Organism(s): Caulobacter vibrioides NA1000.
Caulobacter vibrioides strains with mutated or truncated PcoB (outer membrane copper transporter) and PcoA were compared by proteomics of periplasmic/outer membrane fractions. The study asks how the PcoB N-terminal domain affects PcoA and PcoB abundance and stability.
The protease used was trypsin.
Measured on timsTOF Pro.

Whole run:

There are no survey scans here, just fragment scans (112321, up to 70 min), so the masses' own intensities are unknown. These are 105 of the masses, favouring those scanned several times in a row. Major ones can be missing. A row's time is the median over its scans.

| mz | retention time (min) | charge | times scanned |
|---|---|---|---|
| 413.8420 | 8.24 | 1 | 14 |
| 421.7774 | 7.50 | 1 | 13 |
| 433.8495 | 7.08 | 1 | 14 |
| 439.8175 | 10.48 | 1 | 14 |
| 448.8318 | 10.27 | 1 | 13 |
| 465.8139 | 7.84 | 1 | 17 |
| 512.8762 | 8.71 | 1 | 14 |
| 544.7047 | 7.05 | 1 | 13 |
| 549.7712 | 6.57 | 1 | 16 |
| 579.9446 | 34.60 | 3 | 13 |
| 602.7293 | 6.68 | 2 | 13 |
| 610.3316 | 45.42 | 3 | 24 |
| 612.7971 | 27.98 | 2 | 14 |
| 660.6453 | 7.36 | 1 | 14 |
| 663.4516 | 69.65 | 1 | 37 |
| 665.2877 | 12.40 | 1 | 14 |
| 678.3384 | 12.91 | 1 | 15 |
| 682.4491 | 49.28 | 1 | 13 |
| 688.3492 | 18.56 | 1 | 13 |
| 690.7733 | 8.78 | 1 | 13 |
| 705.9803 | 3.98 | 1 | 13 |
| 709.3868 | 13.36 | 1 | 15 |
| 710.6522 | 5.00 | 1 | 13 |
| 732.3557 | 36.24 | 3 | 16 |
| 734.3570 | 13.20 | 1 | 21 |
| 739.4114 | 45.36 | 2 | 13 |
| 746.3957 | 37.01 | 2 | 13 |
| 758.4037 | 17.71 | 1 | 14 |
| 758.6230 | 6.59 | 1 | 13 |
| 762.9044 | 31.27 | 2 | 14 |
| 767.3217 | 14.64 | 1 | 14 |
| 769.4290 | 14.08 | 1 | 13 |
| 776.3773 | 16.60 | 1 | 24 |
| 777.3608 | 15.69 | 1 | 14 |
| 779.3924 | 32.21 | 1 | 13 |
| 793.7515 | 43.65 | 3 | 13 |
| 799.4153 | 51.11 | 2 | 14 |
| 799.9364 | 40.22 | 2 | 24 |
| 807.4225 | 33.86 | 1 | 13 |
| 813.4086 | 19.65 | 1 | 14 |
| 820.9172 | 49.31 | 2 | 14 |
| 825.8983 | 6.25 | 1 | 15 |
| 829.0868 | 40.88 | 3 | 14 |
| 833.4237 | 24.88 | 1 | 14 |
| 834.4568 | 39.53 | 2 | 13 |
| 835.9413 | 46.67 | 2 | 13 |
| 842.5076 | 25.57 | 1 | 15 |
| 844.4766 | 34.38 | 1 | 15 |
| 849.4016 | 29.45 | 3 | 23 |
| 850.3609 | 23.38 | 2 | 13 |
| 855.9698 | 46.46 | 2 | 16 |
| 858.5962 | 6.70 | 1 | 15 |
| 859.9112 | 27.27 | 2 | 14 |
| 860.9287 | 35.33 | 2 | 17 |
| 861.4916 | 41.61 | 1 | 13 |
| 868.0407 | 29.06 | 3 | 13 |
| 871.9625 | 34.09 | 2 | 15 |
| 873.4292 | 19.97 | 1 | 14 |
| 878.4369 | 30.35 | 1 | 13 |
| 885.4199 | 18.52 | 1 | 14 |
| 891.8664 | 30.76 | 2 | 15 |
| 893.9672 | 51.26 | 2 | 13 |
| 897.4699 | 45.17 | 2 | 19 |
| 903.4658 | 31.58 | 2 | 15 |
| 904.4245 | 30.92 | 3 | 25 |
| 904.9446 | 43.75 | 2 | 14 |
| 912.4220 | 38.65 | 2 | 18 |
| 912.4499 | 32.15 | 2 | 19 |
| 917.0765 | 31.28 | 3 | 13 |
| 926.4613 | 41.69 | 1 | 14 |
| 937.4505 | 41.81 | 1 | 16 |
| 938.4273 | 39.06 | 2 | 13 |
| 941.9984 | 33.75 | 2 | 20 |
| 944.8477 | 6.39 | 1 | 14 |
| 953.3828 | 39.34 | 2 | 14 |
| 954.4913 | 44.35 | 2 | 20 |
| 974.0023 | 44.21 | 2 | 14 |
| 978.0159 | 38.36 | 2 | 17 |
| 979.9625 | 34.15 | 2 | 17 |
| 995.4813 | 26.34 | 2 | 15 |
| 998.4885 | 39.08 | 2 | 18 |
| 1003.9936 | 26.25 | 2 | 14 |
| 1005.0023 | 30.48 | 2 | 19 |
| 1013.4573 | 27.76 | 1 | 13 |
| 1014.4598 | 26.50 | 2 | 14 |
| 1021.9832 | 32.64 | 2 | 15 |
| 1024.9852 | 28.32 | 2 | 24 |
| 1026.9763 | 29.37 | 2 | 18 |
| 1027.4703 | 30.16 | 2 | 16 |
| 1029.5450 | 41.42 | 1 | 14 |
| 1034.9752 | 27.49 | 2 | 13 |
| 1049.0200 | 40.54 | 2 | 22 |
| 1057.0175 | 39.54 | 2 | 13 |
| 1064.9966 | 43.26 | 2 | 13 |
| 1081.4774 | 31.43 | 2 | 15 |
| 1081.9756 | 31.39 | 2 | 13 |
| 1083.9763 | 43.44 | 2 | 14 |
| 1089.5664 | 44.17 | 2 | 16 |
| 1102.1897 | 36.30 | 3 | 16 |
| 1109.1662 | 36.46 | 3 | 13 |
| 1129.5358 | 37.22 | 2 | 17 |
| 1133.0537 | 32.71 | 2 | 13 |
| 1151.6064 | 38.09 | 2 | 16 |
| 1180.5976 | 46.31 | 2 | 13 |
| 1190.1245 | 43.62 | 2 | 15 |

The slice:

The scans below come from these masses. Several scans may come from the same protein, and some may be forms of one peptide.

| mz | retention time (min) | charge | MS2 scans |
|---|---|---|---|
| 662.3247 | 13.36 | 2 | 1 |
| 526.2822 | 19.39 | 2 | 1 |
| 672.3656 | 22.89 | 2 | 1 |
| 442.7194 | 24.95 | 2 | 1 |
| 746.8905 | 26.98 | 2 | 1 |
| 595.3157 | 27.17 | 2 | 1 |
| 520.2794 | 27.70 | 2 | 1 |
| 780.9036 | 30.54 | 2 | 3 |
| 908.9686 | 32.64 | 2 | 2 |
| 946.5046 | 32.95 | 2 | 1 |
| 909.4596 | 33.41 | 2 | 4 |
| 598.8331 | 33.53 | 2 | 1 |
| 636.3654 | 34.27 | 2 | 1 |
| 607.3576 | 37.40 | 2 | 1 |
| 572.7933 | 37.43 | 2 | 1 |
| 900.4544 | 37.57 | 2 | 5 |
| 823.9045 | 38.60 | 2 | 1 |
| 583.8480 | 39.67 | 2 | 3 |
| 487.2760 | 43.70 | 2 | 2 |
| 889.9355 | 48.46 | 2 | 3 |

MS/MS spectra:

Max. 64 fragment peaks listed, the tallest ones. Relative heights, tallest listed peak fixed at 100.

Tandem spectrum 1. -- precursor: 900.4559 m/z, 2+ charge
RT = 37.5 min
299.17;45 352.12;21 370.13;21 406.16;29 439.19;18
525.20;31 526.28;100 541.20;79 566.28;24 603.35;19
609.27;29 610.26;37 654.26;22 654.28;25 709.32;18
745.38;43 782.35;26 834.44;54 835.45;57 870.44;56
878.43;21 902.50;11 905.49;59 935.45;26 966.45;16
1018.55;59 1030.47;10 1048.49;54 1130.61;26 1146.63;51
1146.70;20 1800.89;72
Fragment annotation: 834.44 y(7), 905.49 y(8), 1018.55 y(9), 1146.63 y(10), 370.13 b(4), 541.20 b(6), 654.28 b(7), 782.35 b(8), 966.45 b(10), 352.12 b(4)-H2O, 299.17 int(GLQ), 835.45 y(7) M+1
Best hit: N(-nh3)NGTNGLQLAPYATVQR
Reliability: 0.20
Not ruled out: NN(-nh3)GTNGLQLAPYATVQR (confidence 0.20)
The peaks do not settle the modification site.
Protein: Membrane protein insertase YidC (yidC, B8H1E8), if the peptide is right

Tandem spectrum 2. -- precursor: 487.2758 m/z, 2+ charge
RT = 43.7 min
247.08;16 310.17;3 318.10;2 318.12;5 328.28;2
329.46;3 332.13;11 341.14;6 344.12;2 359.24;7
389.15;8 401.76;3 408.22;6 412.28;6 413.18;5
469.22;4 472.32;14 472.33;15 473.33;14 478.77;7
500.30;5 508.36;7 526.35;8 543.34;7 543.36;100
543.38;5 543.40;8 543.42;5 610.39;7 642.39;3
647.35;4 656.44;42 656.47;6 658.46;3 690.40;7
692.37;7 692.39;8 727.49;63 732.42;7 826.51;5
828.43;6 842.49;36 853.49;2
Fragment annotation: 359.24 y(3), 472.33 y(4), 543.36 y(5), 656.44 y(6), 727.49 y(7), 842.49 y(8), 247.08 b(2), 413.18 b(4)-H2O, 478.77 prec-NH3 2+
Best hit: MDALALIAR
Reliability: 0.99
Not ruled out: n/a
Protein: DNA polymerase III subunit gamma/tau (dnaX, A0A0H3C6E2)

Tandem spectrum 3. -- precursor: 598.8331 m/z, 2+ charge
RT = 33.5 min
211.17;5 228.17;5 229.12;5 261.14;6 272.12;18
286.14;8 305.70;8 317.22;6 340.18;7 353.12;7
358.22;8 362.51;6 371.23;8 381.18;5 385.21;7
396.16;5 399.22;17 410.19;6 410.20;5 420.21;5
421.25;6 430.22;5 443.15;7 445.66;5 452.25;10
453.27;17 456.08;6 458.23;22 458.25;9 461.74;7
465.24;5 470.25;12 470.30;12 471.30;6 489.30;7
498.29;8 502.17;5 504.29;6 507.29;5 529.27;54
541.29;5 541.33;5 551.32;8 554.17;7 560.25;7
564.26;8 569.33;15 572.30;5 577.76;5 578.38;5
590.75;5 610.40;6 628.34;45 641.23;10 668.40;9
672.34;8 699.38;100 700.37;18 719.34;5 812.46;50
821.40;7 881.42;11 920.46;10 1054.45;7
Fragment annotation: 458.23 y(4), 529.27 y(5), 628.34 y(6), 699.38 y(7), 812.46 y(8), 272.12 b(3), 385.21 b(4), 498.29 b(5), 569.33 b(6), 668.40 b(7), 551.32 b(6)-H2O, 541.33 a(6), 229.12 int(DL), 399.22 int(GDLL)
Best hit: VGDLLAVAPGER
Reliability: 0.99
Not ruled out: n/a
Protein: E1-E2 cation pump ATPase fixI (fixI, A0A0H3C6P0)

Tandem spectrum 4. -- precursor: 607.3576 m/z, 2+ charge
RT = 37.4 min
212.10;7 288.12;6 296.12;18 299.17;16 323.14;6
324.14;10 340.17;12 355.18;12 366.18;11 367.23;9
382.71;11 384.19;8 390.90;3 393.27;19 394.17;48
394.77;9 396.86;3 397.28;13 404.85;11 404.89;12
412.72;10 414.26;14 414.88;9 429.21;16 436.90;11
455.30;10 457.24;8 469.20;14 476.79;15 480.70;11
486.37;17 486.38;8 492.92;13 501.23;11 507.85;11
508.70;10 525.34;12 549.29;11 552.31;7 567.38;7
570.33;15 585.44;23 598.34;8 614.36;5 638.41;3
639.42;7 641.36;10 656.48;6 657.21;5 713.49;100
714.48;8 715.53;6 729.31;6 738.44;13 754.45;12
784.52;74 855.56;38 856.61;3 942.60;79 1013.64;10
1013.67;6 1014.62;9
Fragment annotation: 486.37 y(4), 585.44 y(5), 656.48 y(6), 713.49 y(7), 784.52 y(8), 855.56 y(9), 942.60 y(10), 1013.64 y(11), 501.23 b(6), 397.28 int(AVIL)
Best hit: EAASAAGAVILLK
Reliability: 0.99
Not ruled out: n/a
Protein: Bifunctional NAD(P)H-hydrate repair enzyme (nnrE, A0A0H3C9N6)

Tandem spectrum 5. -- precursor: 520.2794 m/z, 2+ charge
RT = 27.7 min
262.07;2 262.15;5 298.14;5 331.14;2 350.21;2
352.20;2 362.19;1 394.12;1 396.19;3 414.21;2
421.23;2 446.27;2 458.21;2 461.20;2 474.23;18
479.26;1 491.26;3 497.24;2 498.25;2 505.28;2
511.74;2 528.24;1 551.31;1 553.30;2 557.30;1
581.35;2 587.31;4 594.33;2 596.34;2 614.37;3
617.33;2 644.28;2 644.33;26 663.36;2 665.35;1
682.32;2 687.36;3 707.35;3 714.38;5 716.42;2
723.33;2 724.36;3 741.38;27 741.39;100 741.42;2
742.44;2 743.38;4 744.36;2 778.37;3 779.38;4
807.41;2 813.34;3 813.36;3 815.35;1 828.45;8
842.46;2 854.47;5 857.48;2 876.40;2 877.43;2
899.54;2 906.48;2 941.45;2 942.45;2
Fragment annotation: 262.15 y(2), 474.23 y(4), 587.31 y(5), 644.33 y(6), 741.39 y(7), 854.47 y(8), 724.36 y(7)-NH3, 362.19 y(7)-H2O 2+
Best hit: ANLPGLPDSR
Reliability: 0.99
Not ruled out: n/a
Protein: Membrane protein insertase YidC (yidC, B8H1E8)

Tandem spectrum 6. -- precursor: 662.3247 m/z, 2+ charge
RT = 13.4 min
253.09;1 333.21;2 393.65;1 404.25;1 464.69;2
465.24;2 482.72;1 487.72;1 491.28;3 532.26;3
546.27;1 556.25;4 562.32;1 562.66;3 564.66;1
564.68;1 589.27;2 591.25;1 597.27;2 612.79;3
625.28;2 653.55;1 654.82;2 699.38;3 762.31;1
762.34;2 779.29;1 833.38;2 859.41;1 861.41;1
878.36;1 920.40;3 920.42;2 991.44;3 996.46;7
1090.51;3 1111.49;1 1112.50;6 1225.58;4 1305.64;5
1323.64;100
Fragment annotation: 333.21 y(3), 404.25 y(4), 491.28 y(5), 562.32 y(6), 699.38 y(7), 859.41 y(8), 996.46 y(9), 1111.49 y(10), 556.25 y(10) 2+, 612.79 y(11) 2+, 465.24 b(4), 625.28 b(5), 762.34 b(6), 833.38 b(7), 920.40 b(8), 991.44 b(9), 1090.51 b(10), 589.27 b(11) 2+, 1323.64 prec
Best hit: VLDHC(cam)HASAVSK
Reliability: 0.99
Not ruled out: n/a
Protein: DNA polymerase III subunit gamma/tau (dnaX, A0A0H3C6E2)

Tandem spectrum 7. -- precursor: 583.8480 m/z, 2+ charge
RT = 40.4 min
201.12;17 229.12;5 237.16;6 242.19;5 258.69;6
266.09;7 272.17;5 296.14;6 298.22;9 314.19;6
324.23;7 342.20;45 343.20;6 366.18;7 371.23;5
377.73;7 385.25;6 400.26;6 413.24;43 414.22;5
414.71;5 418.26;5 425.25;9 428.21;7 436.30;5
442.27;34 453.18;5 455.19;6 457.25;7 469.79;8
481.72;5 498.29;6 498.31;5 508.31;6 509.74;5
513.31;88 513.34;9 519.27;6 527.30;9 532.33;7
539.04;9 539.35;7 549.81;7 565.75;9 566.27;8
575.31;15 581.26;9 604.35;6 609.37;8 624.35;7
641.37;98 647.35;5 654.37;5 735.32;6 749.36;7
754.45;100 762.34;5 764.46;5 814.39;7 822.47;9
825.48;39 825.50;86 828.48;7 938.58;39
Fragment annotation: 442.27 y(4), 513.31 y(5), 641.37 y(6), 754.45 y(7), 377.73 y(7) 2+, 825.50 y(8), 938.58 y(9), 469.79 y(9) 2+, 229.12 b(2), 342.20 b(3), 413.24 b(4), 654.37 b(6), 822.47 b(8), 425.25 y(4)-NH3, 624.35 y(6)-NH3, 508.31 b(5)-H2O, 385.25 a(4)
Best hit: DLLALQAPVAR
Reliability: 0.99
Not ruled out: n/a
Protein: E1-E2 cation pump ATPase fixI (fixI, A0A0H3C6P0)

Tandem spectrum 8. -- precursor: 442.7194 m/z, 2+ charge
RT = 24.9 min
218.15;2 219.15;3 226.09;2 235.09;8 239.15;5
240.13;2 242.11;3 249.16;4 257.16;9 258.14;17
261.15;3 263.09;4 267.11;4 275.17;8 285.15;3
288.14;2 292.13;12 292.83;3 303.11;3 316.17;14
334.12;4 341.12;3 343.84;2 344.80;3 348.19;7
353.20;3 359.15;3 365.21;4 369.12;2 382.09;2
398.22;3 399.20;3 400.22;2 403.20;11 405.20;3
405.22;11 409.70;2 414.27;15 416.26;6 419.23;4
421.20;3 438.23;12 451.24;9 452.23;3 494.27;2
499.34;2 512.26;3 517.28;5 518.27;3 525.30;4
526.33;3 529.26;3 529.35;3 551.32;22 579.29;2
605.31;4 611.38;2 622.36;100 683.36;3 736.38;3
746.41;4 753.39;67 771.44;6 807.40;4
Fragment annotation: 275.17 y(2), 438.23 y(3), 551.32 y(4), 622.36 y(5), 753.39 y(6), 263.09 b(2), 334.12 b(3), 257.16 y(2)-H2O, 258.14 y(2)-NH3, 421.20 y(3)-NH3, 736.38 y(6)-NH3, 235.09 a(2), 292.13 int(YQ), 316.17 int(MAL), 348.19 int(ALY)
Best hit: MMALYQK
Reliability: 0.99
Not ruled out: n/a
Protein: Membrane protein insertase YidC (yidC, B8H1E8)

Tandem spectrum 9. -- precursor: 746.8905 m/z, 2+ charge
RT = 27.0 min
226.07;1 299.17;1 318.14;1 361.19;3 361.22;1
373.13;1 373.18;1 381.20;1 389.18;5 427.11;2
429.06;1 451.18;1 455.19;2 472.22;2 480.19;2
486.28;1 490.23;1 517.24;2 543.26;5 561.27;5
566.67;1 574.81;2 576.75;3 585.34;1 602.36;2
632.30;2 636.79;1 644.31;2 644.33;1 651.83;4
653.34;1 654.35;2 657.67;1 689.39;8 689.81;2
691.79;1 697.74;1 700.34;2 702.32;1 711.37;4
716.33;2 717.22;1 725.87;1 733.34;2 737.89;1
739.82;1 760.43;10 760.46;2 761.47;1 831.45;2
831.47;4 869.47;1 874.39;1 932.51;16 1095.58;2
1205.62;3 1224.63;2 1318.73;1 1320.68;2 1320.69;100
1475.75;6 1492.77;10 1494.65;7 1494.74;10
Fragment annotation: 602.36 y(5), 689.39 y(6), 760.43 y(7), 831.47 y(8), 932.51 y(9), 1095.58 y(10), 1320.69 y(13), 711.37 y(14) 2+, 561.27 b(6), 733.34 b(8), 585.34 y(5)-NH3, 574.81 y(11)-H2O 2+, 1205.62 y(12)-H2O, 651.83 y(13)-H2O 2+, 543.26 b(6)-H2O, 644.31 b(7)-H2O, 737.89 prec-H2O 2+, 1492.77 prec, 389.18 int(PGAY), 490.23 int(PGAYT)
Best hit: ATPGAYTAASTVNLR
Reliability: 0.99
Not ruled out: n/a
Protein: 17 kDa surface antigen (CCNA_00359, A0A0H3C5P3)

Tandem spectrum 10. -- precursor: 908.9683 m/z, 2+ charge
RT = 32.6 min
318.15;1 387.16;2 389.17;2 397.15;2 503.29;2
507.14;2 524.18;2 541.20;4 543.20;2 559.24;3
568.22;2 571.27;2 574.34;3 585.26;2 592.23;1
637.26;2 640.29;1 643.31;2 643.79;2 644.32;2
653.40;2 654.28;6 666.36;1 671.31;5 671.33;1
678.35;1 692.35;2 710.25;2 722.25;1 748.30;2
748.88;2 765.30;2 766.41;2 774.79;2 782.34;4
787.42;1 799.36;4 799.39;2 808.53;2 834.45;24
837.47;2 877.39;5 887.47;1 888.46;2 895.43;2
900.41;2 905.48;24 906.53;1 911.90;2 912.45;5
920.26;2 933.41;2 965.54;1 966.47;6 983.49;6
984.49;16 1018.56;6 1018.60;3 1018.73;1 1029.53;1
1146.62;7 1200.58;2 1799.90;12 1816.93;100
Fragment annotation: 503.29 y(4), 574.34 y(5), 834.45 y(7), 905.48 y(8), 1018.56 y(9), 1146.62 y(10), 766.41 y(14) 2+, 387.16 b(4), 671.31 b(7), 799.36 b(8), 912.45 b(9), 983.49 b(10), 887.47 y(8)-H2O, 888.46 y(8)-NH3, 541.20 b(6)-NH3, 654.28 b(7)-NH3, 782.34 b(8)-NH3, 895.43 b(9)-NH3, 966.47 b(10)-NH3, 643.31 a(7), 1816.93 prec
Best hit: NNGTNGLQLAPYATVQR
Reliability: 0.99
Not ruled out: n/a
Protein: Membrane protein insertase YidC (yidC, B8H1E8)

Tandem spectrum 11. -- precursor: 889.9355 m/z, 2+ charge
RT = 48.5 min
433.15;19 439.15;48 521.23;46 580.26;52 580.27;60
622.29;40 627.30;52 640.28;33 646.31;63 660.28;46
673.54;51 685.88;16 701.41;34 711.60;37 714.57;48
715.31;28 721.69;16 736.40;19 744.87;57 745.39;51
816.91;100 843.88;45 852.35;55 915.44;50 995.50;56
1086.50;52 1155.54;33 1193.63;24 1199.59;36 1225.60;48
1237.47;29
Fragment annotation: no ion series assigned
Best hit: not identified

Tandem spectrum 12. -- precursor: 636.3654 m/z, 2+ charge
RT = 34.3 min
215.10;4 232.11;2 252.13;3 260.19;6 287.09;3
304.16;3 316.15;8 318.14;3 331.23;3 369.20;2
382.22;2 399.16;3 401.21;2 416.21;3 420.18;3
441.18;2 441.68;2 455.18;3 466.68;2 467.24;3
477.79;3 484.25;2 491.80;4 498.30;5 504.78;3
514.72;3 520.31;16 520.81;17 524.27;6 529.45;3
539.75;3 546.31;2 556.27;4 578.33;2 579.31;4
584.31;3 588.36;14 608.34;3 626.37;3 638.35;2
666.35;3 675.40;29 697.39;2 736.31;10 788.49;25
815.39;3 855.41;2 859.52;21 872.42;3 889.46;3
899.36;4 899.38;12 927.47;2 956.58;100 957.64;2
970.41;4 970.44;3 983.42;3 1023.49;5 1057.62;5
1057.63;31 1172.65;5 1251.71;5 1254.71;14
Fragment annotation: 260.19 y(2), 331.23 y(3), 588.36 y(6), 675.40 y(7), 788.49 y(8), 859.52 y(9), 956.58 y(10), 1057.63 y(11), 1172.65 y(12), 215.10 b(2), 316.15 b(3), 484.25 b(5), 520.31 y(11)-H2O 2+, 520.81 y(11)-NH3 2+, 578.33 y(12)-NH3 2+, 579.31 b(6)-H2O, 666.35 b(7)-H2O
Best hit: VDTPALSGSIALK
Reliability: 0.99
Not ruled out: n/a
Protein: Membrane protein insertase YidC (yidC, B8H1E8)

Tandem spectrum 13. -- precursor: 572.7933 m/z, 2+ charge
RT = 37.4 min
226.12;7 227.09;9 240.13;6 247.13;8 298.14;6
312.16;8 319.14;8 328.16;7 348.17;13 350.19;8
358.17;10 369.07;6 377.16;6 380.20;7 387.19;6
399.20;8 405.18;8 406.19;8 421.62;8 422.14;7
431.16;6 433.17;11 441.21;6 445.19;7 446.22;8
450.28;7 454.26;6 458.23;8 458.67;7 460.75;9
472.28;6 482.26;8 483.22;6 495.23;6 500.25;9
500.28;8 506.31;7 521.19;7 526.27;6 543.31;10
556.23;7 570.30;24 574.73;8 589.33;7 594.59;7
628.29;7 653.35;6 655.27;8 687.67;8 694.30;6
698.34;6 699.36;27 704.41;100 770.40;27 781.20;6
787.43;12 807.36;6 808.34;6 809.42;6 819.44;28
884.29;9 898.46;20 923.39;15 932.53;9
Fragment annotation: 247.13 y(2), 446.22 y(4), 387.19 b(4), 699.36 b(7), 770.40 b(8), 898.46 b(9), 628.29 y(6)-NH3, 482.26 b(5)-H2O
Best hit: SLADIAQAQLD
Reliability: 0.65
Not ruled out: n/a
Protein: NTF2 superfamily protein (CCNA_02028, A0A0H3C8T1), if the peptide is right

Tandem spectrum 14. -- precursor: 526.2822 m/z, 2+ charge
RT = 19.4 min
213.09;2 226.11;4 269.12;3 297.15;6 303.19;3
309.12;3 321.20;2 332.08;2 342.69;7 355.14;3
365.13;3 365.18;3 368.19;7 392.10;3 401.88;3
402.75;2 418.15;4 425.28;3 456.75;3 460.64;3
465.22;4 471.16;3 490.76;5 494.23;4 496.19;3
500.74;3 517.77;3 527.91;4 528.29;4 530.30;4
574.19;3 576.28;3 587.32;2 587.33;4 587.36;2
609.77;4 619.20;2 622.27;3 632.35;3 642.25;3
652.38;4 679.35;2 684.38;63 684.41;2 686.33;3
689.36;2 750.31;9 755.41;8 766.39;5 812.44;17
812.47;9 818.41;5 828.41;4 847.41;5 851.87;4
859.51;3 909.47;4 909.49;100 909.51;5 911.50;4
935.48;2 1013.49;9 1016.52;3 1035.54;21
Fragment annotation: 530.30 y(5), 587.32 y(6), 684.38 y(7), 342.69 y(7) 2+, 755.41 y(8), 812.44 y(9), 909.49 y(10), 490.76 y(11) 2+, 297.15 b(4), 368.19 b(5), 517.77 prec-NH3 2+, 494.23 int(PGAPGN)
Best hit: AAPGAPGNLAGR
Reliability: 0.99
Not ruled out: n/a
Protein: DNA polymerase III subunit gamma/tau (dnaX, A0A0H3C6E2)

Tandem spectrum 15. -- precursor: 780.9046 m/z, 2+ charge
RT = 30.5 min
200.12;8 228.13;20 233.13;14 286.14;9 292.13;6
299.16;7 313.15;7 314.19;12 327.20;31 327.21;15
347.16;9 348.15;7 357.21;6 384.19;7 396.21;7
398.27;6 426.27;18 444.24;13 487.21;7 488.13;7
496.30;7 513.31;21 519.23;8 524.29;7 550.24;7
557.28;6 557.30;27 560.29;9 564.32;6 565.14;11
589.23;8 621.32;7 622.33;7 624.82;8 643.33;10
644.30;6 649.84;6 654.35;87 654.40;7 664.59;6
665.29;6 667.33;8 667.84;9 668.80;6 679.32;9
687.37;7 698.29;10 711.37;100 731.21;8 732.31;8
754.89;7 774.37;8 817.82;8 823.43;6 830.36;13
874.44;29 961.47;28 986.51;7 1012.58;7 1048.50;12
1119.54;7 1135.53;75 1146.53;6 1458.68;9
Fragment annotation: 347.16 y(3), 557.30 y(5), 654.35 y(6), 711.37 y(7), 874.44 y(8), 961.47 y(9), 1048.50 y(10), 1135.53 y(11), 667.33 y(13) 2+, 327.20 b(3), 426.27 b(4), 513.31 b(5), 687.37 b(7), 986.51 b(10)-H2O, 398.27 a(4), 286.14 int(IDG)
Best hit: INVVSSSYGPPIDGR
Reliability: 0.99
Not ruled out: n/a
Protein: 17 kDa surface antigen (CCNA_00359, A0A0H3C5P3)

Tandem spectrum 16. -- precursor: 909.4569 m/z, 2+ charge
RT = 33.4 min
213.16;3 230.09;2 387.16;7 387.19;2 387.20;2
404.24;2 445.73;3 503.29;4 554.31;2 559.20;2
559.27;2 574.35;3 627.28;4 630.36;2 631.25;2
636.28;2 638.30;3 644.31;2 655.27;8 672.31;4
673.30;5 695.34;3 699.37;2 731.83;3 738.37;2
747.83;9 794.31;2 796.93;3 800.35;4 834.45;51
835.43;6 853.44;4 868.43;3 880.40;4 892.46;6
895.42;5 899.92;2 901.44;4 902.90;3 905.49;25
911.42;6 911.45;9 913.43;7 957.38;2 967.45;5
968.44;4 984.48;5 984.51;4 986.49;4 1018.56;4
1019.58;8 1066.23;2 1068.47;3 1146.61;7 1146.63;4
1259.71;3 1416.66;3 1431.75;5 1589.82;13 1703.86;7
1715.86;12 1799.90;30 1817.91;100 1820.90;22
Relative to scan 10, the neutral mass is about 0.98 Da heavier. The peaks in common include that scan's b(4), y(4), y(7), y(8), y(9) and y(10). Moved by the same mass: that scan's b(8) to 800.35, b(9) to 913.43, b(10) to 984.48.
Fragment annotation: 503.29 y(4), 834.45 y(7), 905.49 y(8), 1018.56 y(9), 1146.63 y(10), 1259.71 y(11), 630.36 y(11) 2+, 1431.75 y(13), 1589.82 y(15), 1703.86 y(16), 387.16 b(4), 672.31 b(7), 800.35 b(8), 913.43 b(9), 984.48 b(10), 1416.66 b(14), 655.27 b(7)-NH3, 895.42 b(9)-H2O, 967.45 b(10)-NH3, 1817.91 prec
Best hit: NNGTN(deam)GLQLAPYATVQR
Reliability: 0.98
Not ruled out: n/a
Protein: Membrane protein insertase YidC (yidC, B8H1E8)

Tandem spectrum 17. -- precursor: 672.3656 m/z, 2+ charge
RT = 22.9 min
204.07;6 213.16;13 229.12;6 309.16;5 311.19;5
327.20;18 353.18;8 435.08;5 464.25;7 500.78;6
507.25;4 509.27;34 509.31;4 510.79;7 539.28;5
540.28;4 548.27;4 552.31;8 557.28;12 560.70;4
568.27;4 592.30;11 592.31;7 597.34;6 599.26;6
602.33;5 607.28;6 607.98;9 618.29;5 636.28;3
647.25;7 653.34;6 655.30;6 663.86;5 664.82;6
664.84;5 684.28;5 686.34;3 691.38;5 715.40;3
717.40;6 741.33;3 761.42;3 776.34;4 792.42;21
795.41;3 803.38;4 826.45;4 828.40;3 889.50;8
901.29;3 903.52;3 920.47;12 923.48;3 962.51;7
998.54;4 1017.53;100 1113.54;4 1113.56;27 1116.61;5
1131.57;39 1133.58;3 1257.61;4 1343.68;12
Fragment annotation: 592.31 y(5), 691.38 y(6), 792.42 y(7), 920.47 y(9), 1017.53 y(10), 509.27 y(10) 2+, 1131.57 y(11), 213.16 b(2), 327.20 b(3), 552.31 b(6), 1113.56 y(11)-H2O, 557.28 y(11)-H2O 2+, 464.25 b(5)-NH3, 663.86 prec-NH3 2+
Best hit: VLNPGATVSQTTR
Reliability: 0.99
Not ruled out: n/a
Protein: Membrane protein insertase YidC (yidC, B8H1E8)

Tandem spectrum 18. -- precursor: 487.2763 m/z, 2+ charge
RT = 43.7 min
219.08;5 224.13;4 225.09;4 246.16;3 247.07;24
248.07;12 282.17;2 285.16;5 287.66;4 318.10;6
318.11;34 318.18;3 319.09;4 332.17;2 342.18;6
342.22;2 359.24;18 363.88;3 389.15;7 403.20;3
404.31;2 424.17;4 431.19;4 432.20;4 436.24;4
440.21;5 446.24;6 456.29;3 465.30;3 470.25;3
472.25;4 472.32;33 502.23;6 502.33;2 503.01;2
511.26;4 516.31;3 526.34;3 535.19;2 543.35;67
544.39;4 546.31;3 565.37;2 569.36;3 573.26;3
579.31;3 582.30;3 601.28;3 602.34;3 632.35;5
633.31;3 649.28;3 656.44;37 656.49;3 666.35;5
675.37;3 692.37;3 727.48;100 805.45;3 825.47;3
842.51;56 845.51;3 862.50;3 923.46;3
The same precursor as scan 2 and at about the same time. Recurring here: scan 2's b(2), y(3), y(4), y(5), y(6), y(7) and y(8).
Fragment annotation: 246.16 y(2), 359.24 y(3), 472.32 y(4), 543.35 y(5), 656.44 y(6), 727.48 y(7), 842.51 y(8), 247.07 b(2), 318.11 b(3), 431.19 b(4), 502.23 b(5), 342.22 y(3)-NH3, 526.34 y(5)-NH3, 825.47 y(8)-NH3, 219.08 a(2)
Best hit: MDALALIAR
Reliability: 0.99
Not ruled out: n/a
Protein: DNA polymerase III subunit gamma/tau (dnaX, A0A0H3C6E2)

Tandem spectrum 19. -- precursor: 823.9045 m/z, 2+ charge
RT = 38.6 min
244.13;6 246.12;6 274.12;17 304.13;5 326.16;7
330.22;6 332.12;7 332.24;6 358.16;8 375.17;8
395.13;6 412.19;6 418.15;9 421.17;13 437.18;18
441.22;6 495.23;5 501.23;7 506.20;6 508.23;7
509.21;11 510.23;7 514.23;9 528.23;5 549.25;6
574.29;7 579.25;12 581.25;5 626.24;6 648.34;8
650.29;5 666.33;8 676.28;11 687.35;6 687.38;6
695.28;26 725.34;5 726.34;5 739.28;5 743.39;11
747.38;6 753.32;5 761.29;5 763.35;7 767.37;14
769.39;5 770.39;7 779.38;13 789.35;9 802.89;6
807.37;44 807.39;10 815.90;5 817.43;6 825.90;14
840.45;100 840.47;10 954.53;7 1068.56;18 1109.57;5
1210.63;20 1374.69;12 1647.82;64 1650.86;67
Fragment annotation: 743.39 y(7), 840.45 y(8), 1068.56 y(10), 1210.63 y(12), 687.35 y(13) 2+, 767.37 y(14) 2+, 274.12 b(2), 437.18 b(3), 508.23 b(4), 579.25 b(5), 807.37 b(7), 676.28 b(6)-H2O, 789.35 b(7)-H2O, 246.12 a(2), 779.38 a(7)
Best hit: LC(cam)YAADLPGPEEALK
Reliability: 0.99
Not ruled out: n/a
Protein: DNA polymerase III subunit gamma/tau (dnaX, A0A0H3C6E2)

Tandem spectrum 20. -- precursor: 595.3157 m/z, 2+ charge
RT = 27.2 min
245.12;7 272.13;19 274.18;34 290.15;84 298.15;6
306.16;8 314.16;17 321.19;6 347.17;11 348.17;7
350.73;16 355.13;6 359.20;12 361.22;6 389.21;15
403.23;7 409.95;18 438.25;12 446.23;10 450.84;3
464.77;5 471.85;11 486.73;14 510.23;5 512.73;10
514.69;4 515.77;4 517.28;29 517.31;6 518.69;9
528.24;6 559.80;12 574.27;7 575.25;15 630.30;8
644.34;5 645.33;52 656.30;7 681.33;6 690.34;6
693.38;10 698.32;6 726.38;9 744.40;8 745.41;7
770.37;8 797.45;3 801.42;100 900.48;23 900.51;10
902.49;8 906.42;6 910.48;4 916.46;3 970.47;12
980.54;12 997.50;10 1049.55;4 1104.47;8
Fragment annotation: 274.18 y(2), 517.28 y(5), 645.33 y(6), 900.48 y(9), 559.80 y(11) 2+, 290.15 b(3), 389.21 b(4), 446.23 b(5), 744.40 b(8), 801.42 b(9), 916.46 b(10), 314.16 y(6)-H2O 2+, 515.77 y(10)-NH3 2+, 726.38 b(8)-H2O, 997.50 b(11)-H2O, 361.22 a(4), 403.23 int(FVGV)
Best hit: AAFVGVQAGDVR
Reliability: 0.99
Not ruled out: n/a
Protein: E1-E2 cation pump ATPase fixI (fixI, A0A0H3C6P0)

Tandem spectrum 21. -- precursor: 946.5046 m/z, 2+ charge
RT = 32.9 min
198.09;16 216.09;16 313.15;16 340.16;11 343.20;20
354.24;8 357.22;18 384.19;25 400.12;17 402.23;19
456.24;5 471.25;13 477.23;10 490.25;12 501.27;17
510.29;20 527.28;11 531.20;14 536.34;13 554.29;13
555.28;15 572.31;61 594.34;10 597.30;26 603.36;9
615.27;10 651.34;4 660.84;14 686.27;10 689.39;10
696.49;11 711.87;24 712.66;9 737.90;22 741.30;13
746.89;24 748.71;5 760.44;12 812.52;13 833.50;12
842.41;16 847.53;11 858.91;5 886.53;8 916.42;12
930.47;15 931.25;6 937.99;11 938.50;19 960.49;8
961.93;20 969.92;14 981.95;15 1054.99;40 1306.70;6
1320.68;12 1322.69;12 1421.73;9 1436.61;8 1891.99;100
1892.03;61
Relative to scan 9, this peptide measures about 399.23 Da heavier. Shared peaks include that scan's y(6), y(7) and y(13). Shifted by that mass: that scan's b(6) to 960.49 (b(10) here).
Fragment annotation: 689.39 y(6), 760.44 y(7), 1320.68 y(13), 660.84 y(13) 2+, 1421.73 y(14), 746.89 y(15) 2+, 216.09 b(2), 471.25 b(5), 572.31 b(6), 960.49 b(10), 737.90 y(15)-H2O 2+, 198.09 b(2)-H2O, 554.29 b(6)-H2O, 555.28 b(6)-NH3, 651.34 b(7)-H2O, 937.99 prec-NH3 2+, 1891.99 prec, 938.50 prec-NH3 2+ M+1
Best hit: QSLAATPGAYTAASTVNLR
Reliability: 0.75
Not ruled out: n/a
Protein: 17 kDa surface antigen (CCNA_00359, A0A0H3C5P3), if the peptide is right

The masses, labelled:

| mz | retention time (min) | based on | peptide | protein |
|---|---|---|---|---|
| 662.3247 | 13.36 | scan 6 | VLDHC(cam)HASAVSK | dnaX |
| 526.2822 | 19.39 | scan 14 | AAPGAPGNLAGR | dnaX |
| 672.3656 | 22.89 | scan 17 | VLNPGATVSQTTR | yidC |
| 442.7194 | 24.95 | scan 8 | MMALYQK | yidC |
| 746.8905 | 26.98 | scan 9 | ATPGAYTAASTVNLR | 17 kDa surface antigen (A0A0H3C5P3) |
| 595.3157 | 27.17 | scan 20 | AAFVGVQAGDVR | fixI |
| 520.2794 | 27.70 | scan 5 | ANLPGLPDSR | yidC |
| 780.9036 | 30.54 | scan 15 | INVVSSSYGPPIDGR | 17 kDa surface antigen (A0A0H3C5P3) |
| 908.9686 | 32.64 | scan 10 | NNGTNGLQLAPYATVQR | yidC |
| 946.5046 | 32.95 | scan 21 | QSLAATPGAYTAASTVNLR (uncertain) | 17 kDa surface antigen (A0A0H3C5P3), if the peptide is right |
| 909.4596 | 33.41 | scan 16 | NNGTN(deam)GLQLAPYATVQR | yidC |
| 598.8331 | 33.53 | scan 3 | VGDLLAVAPGER | fixI |
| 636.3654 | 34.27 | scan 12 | VDTPALSGSIALK | yidC |
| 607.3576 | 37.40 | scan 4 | EAASAAGAVILLK | nnrE |
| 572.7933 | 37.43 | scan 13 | SLADIAQAQLD (uncertain) | NTF2 superfamily protein (A0A0H3C8T1), if the peptide is right |
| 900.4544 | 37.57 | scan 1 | N(-nh3)NGTNGLQLAPYATVQR (only a guess) | yidC, if the peptide is right |
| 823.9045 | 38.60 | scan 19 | LC(cam)YAADLPGPEEALK | dnaX |
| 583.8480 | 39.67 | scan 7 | DLLALQAPVAR | fixI |
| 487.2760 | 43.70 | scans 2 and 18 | MDALALIAR | dnaX |
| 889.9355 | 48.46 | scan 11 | unlabelled | - |

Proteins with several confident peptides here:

- Scans 2, 6, 14, 18 and 19: 4 peptides of DNA polymerase III subunit gamma/tau (dnaX, A0A0H3C6E2). These scans cover residues 257-265, 344-355, 415-429 and 517-528 of its 608 residues.
- Scans 3, 7 and 20: 3 peptides of E1-E2 cation pump ATPase fixI (fixI, A0A0H3C6P0). These scans cover residues 237-247, 264-275 and 515-526 of its 724 residues.
- Scans 5, 8, 10, 12, 16 and 17: 5 peptides of Membrane protein insertase YidC (yidC, B8H1E8). These scans cover residues 81-93, 137-146, 195-211, 308-320 and 442-448 of its 615 residues. Scan 1 may belong here too.
- Scans 9 and 15: 2 peptides of 17 kDa surface antigen (CCNA_00359, A0A0H3C5P3). These scans cover residues 129-143 and 159-173 of its 265 residues. Scan 21 may belong here too.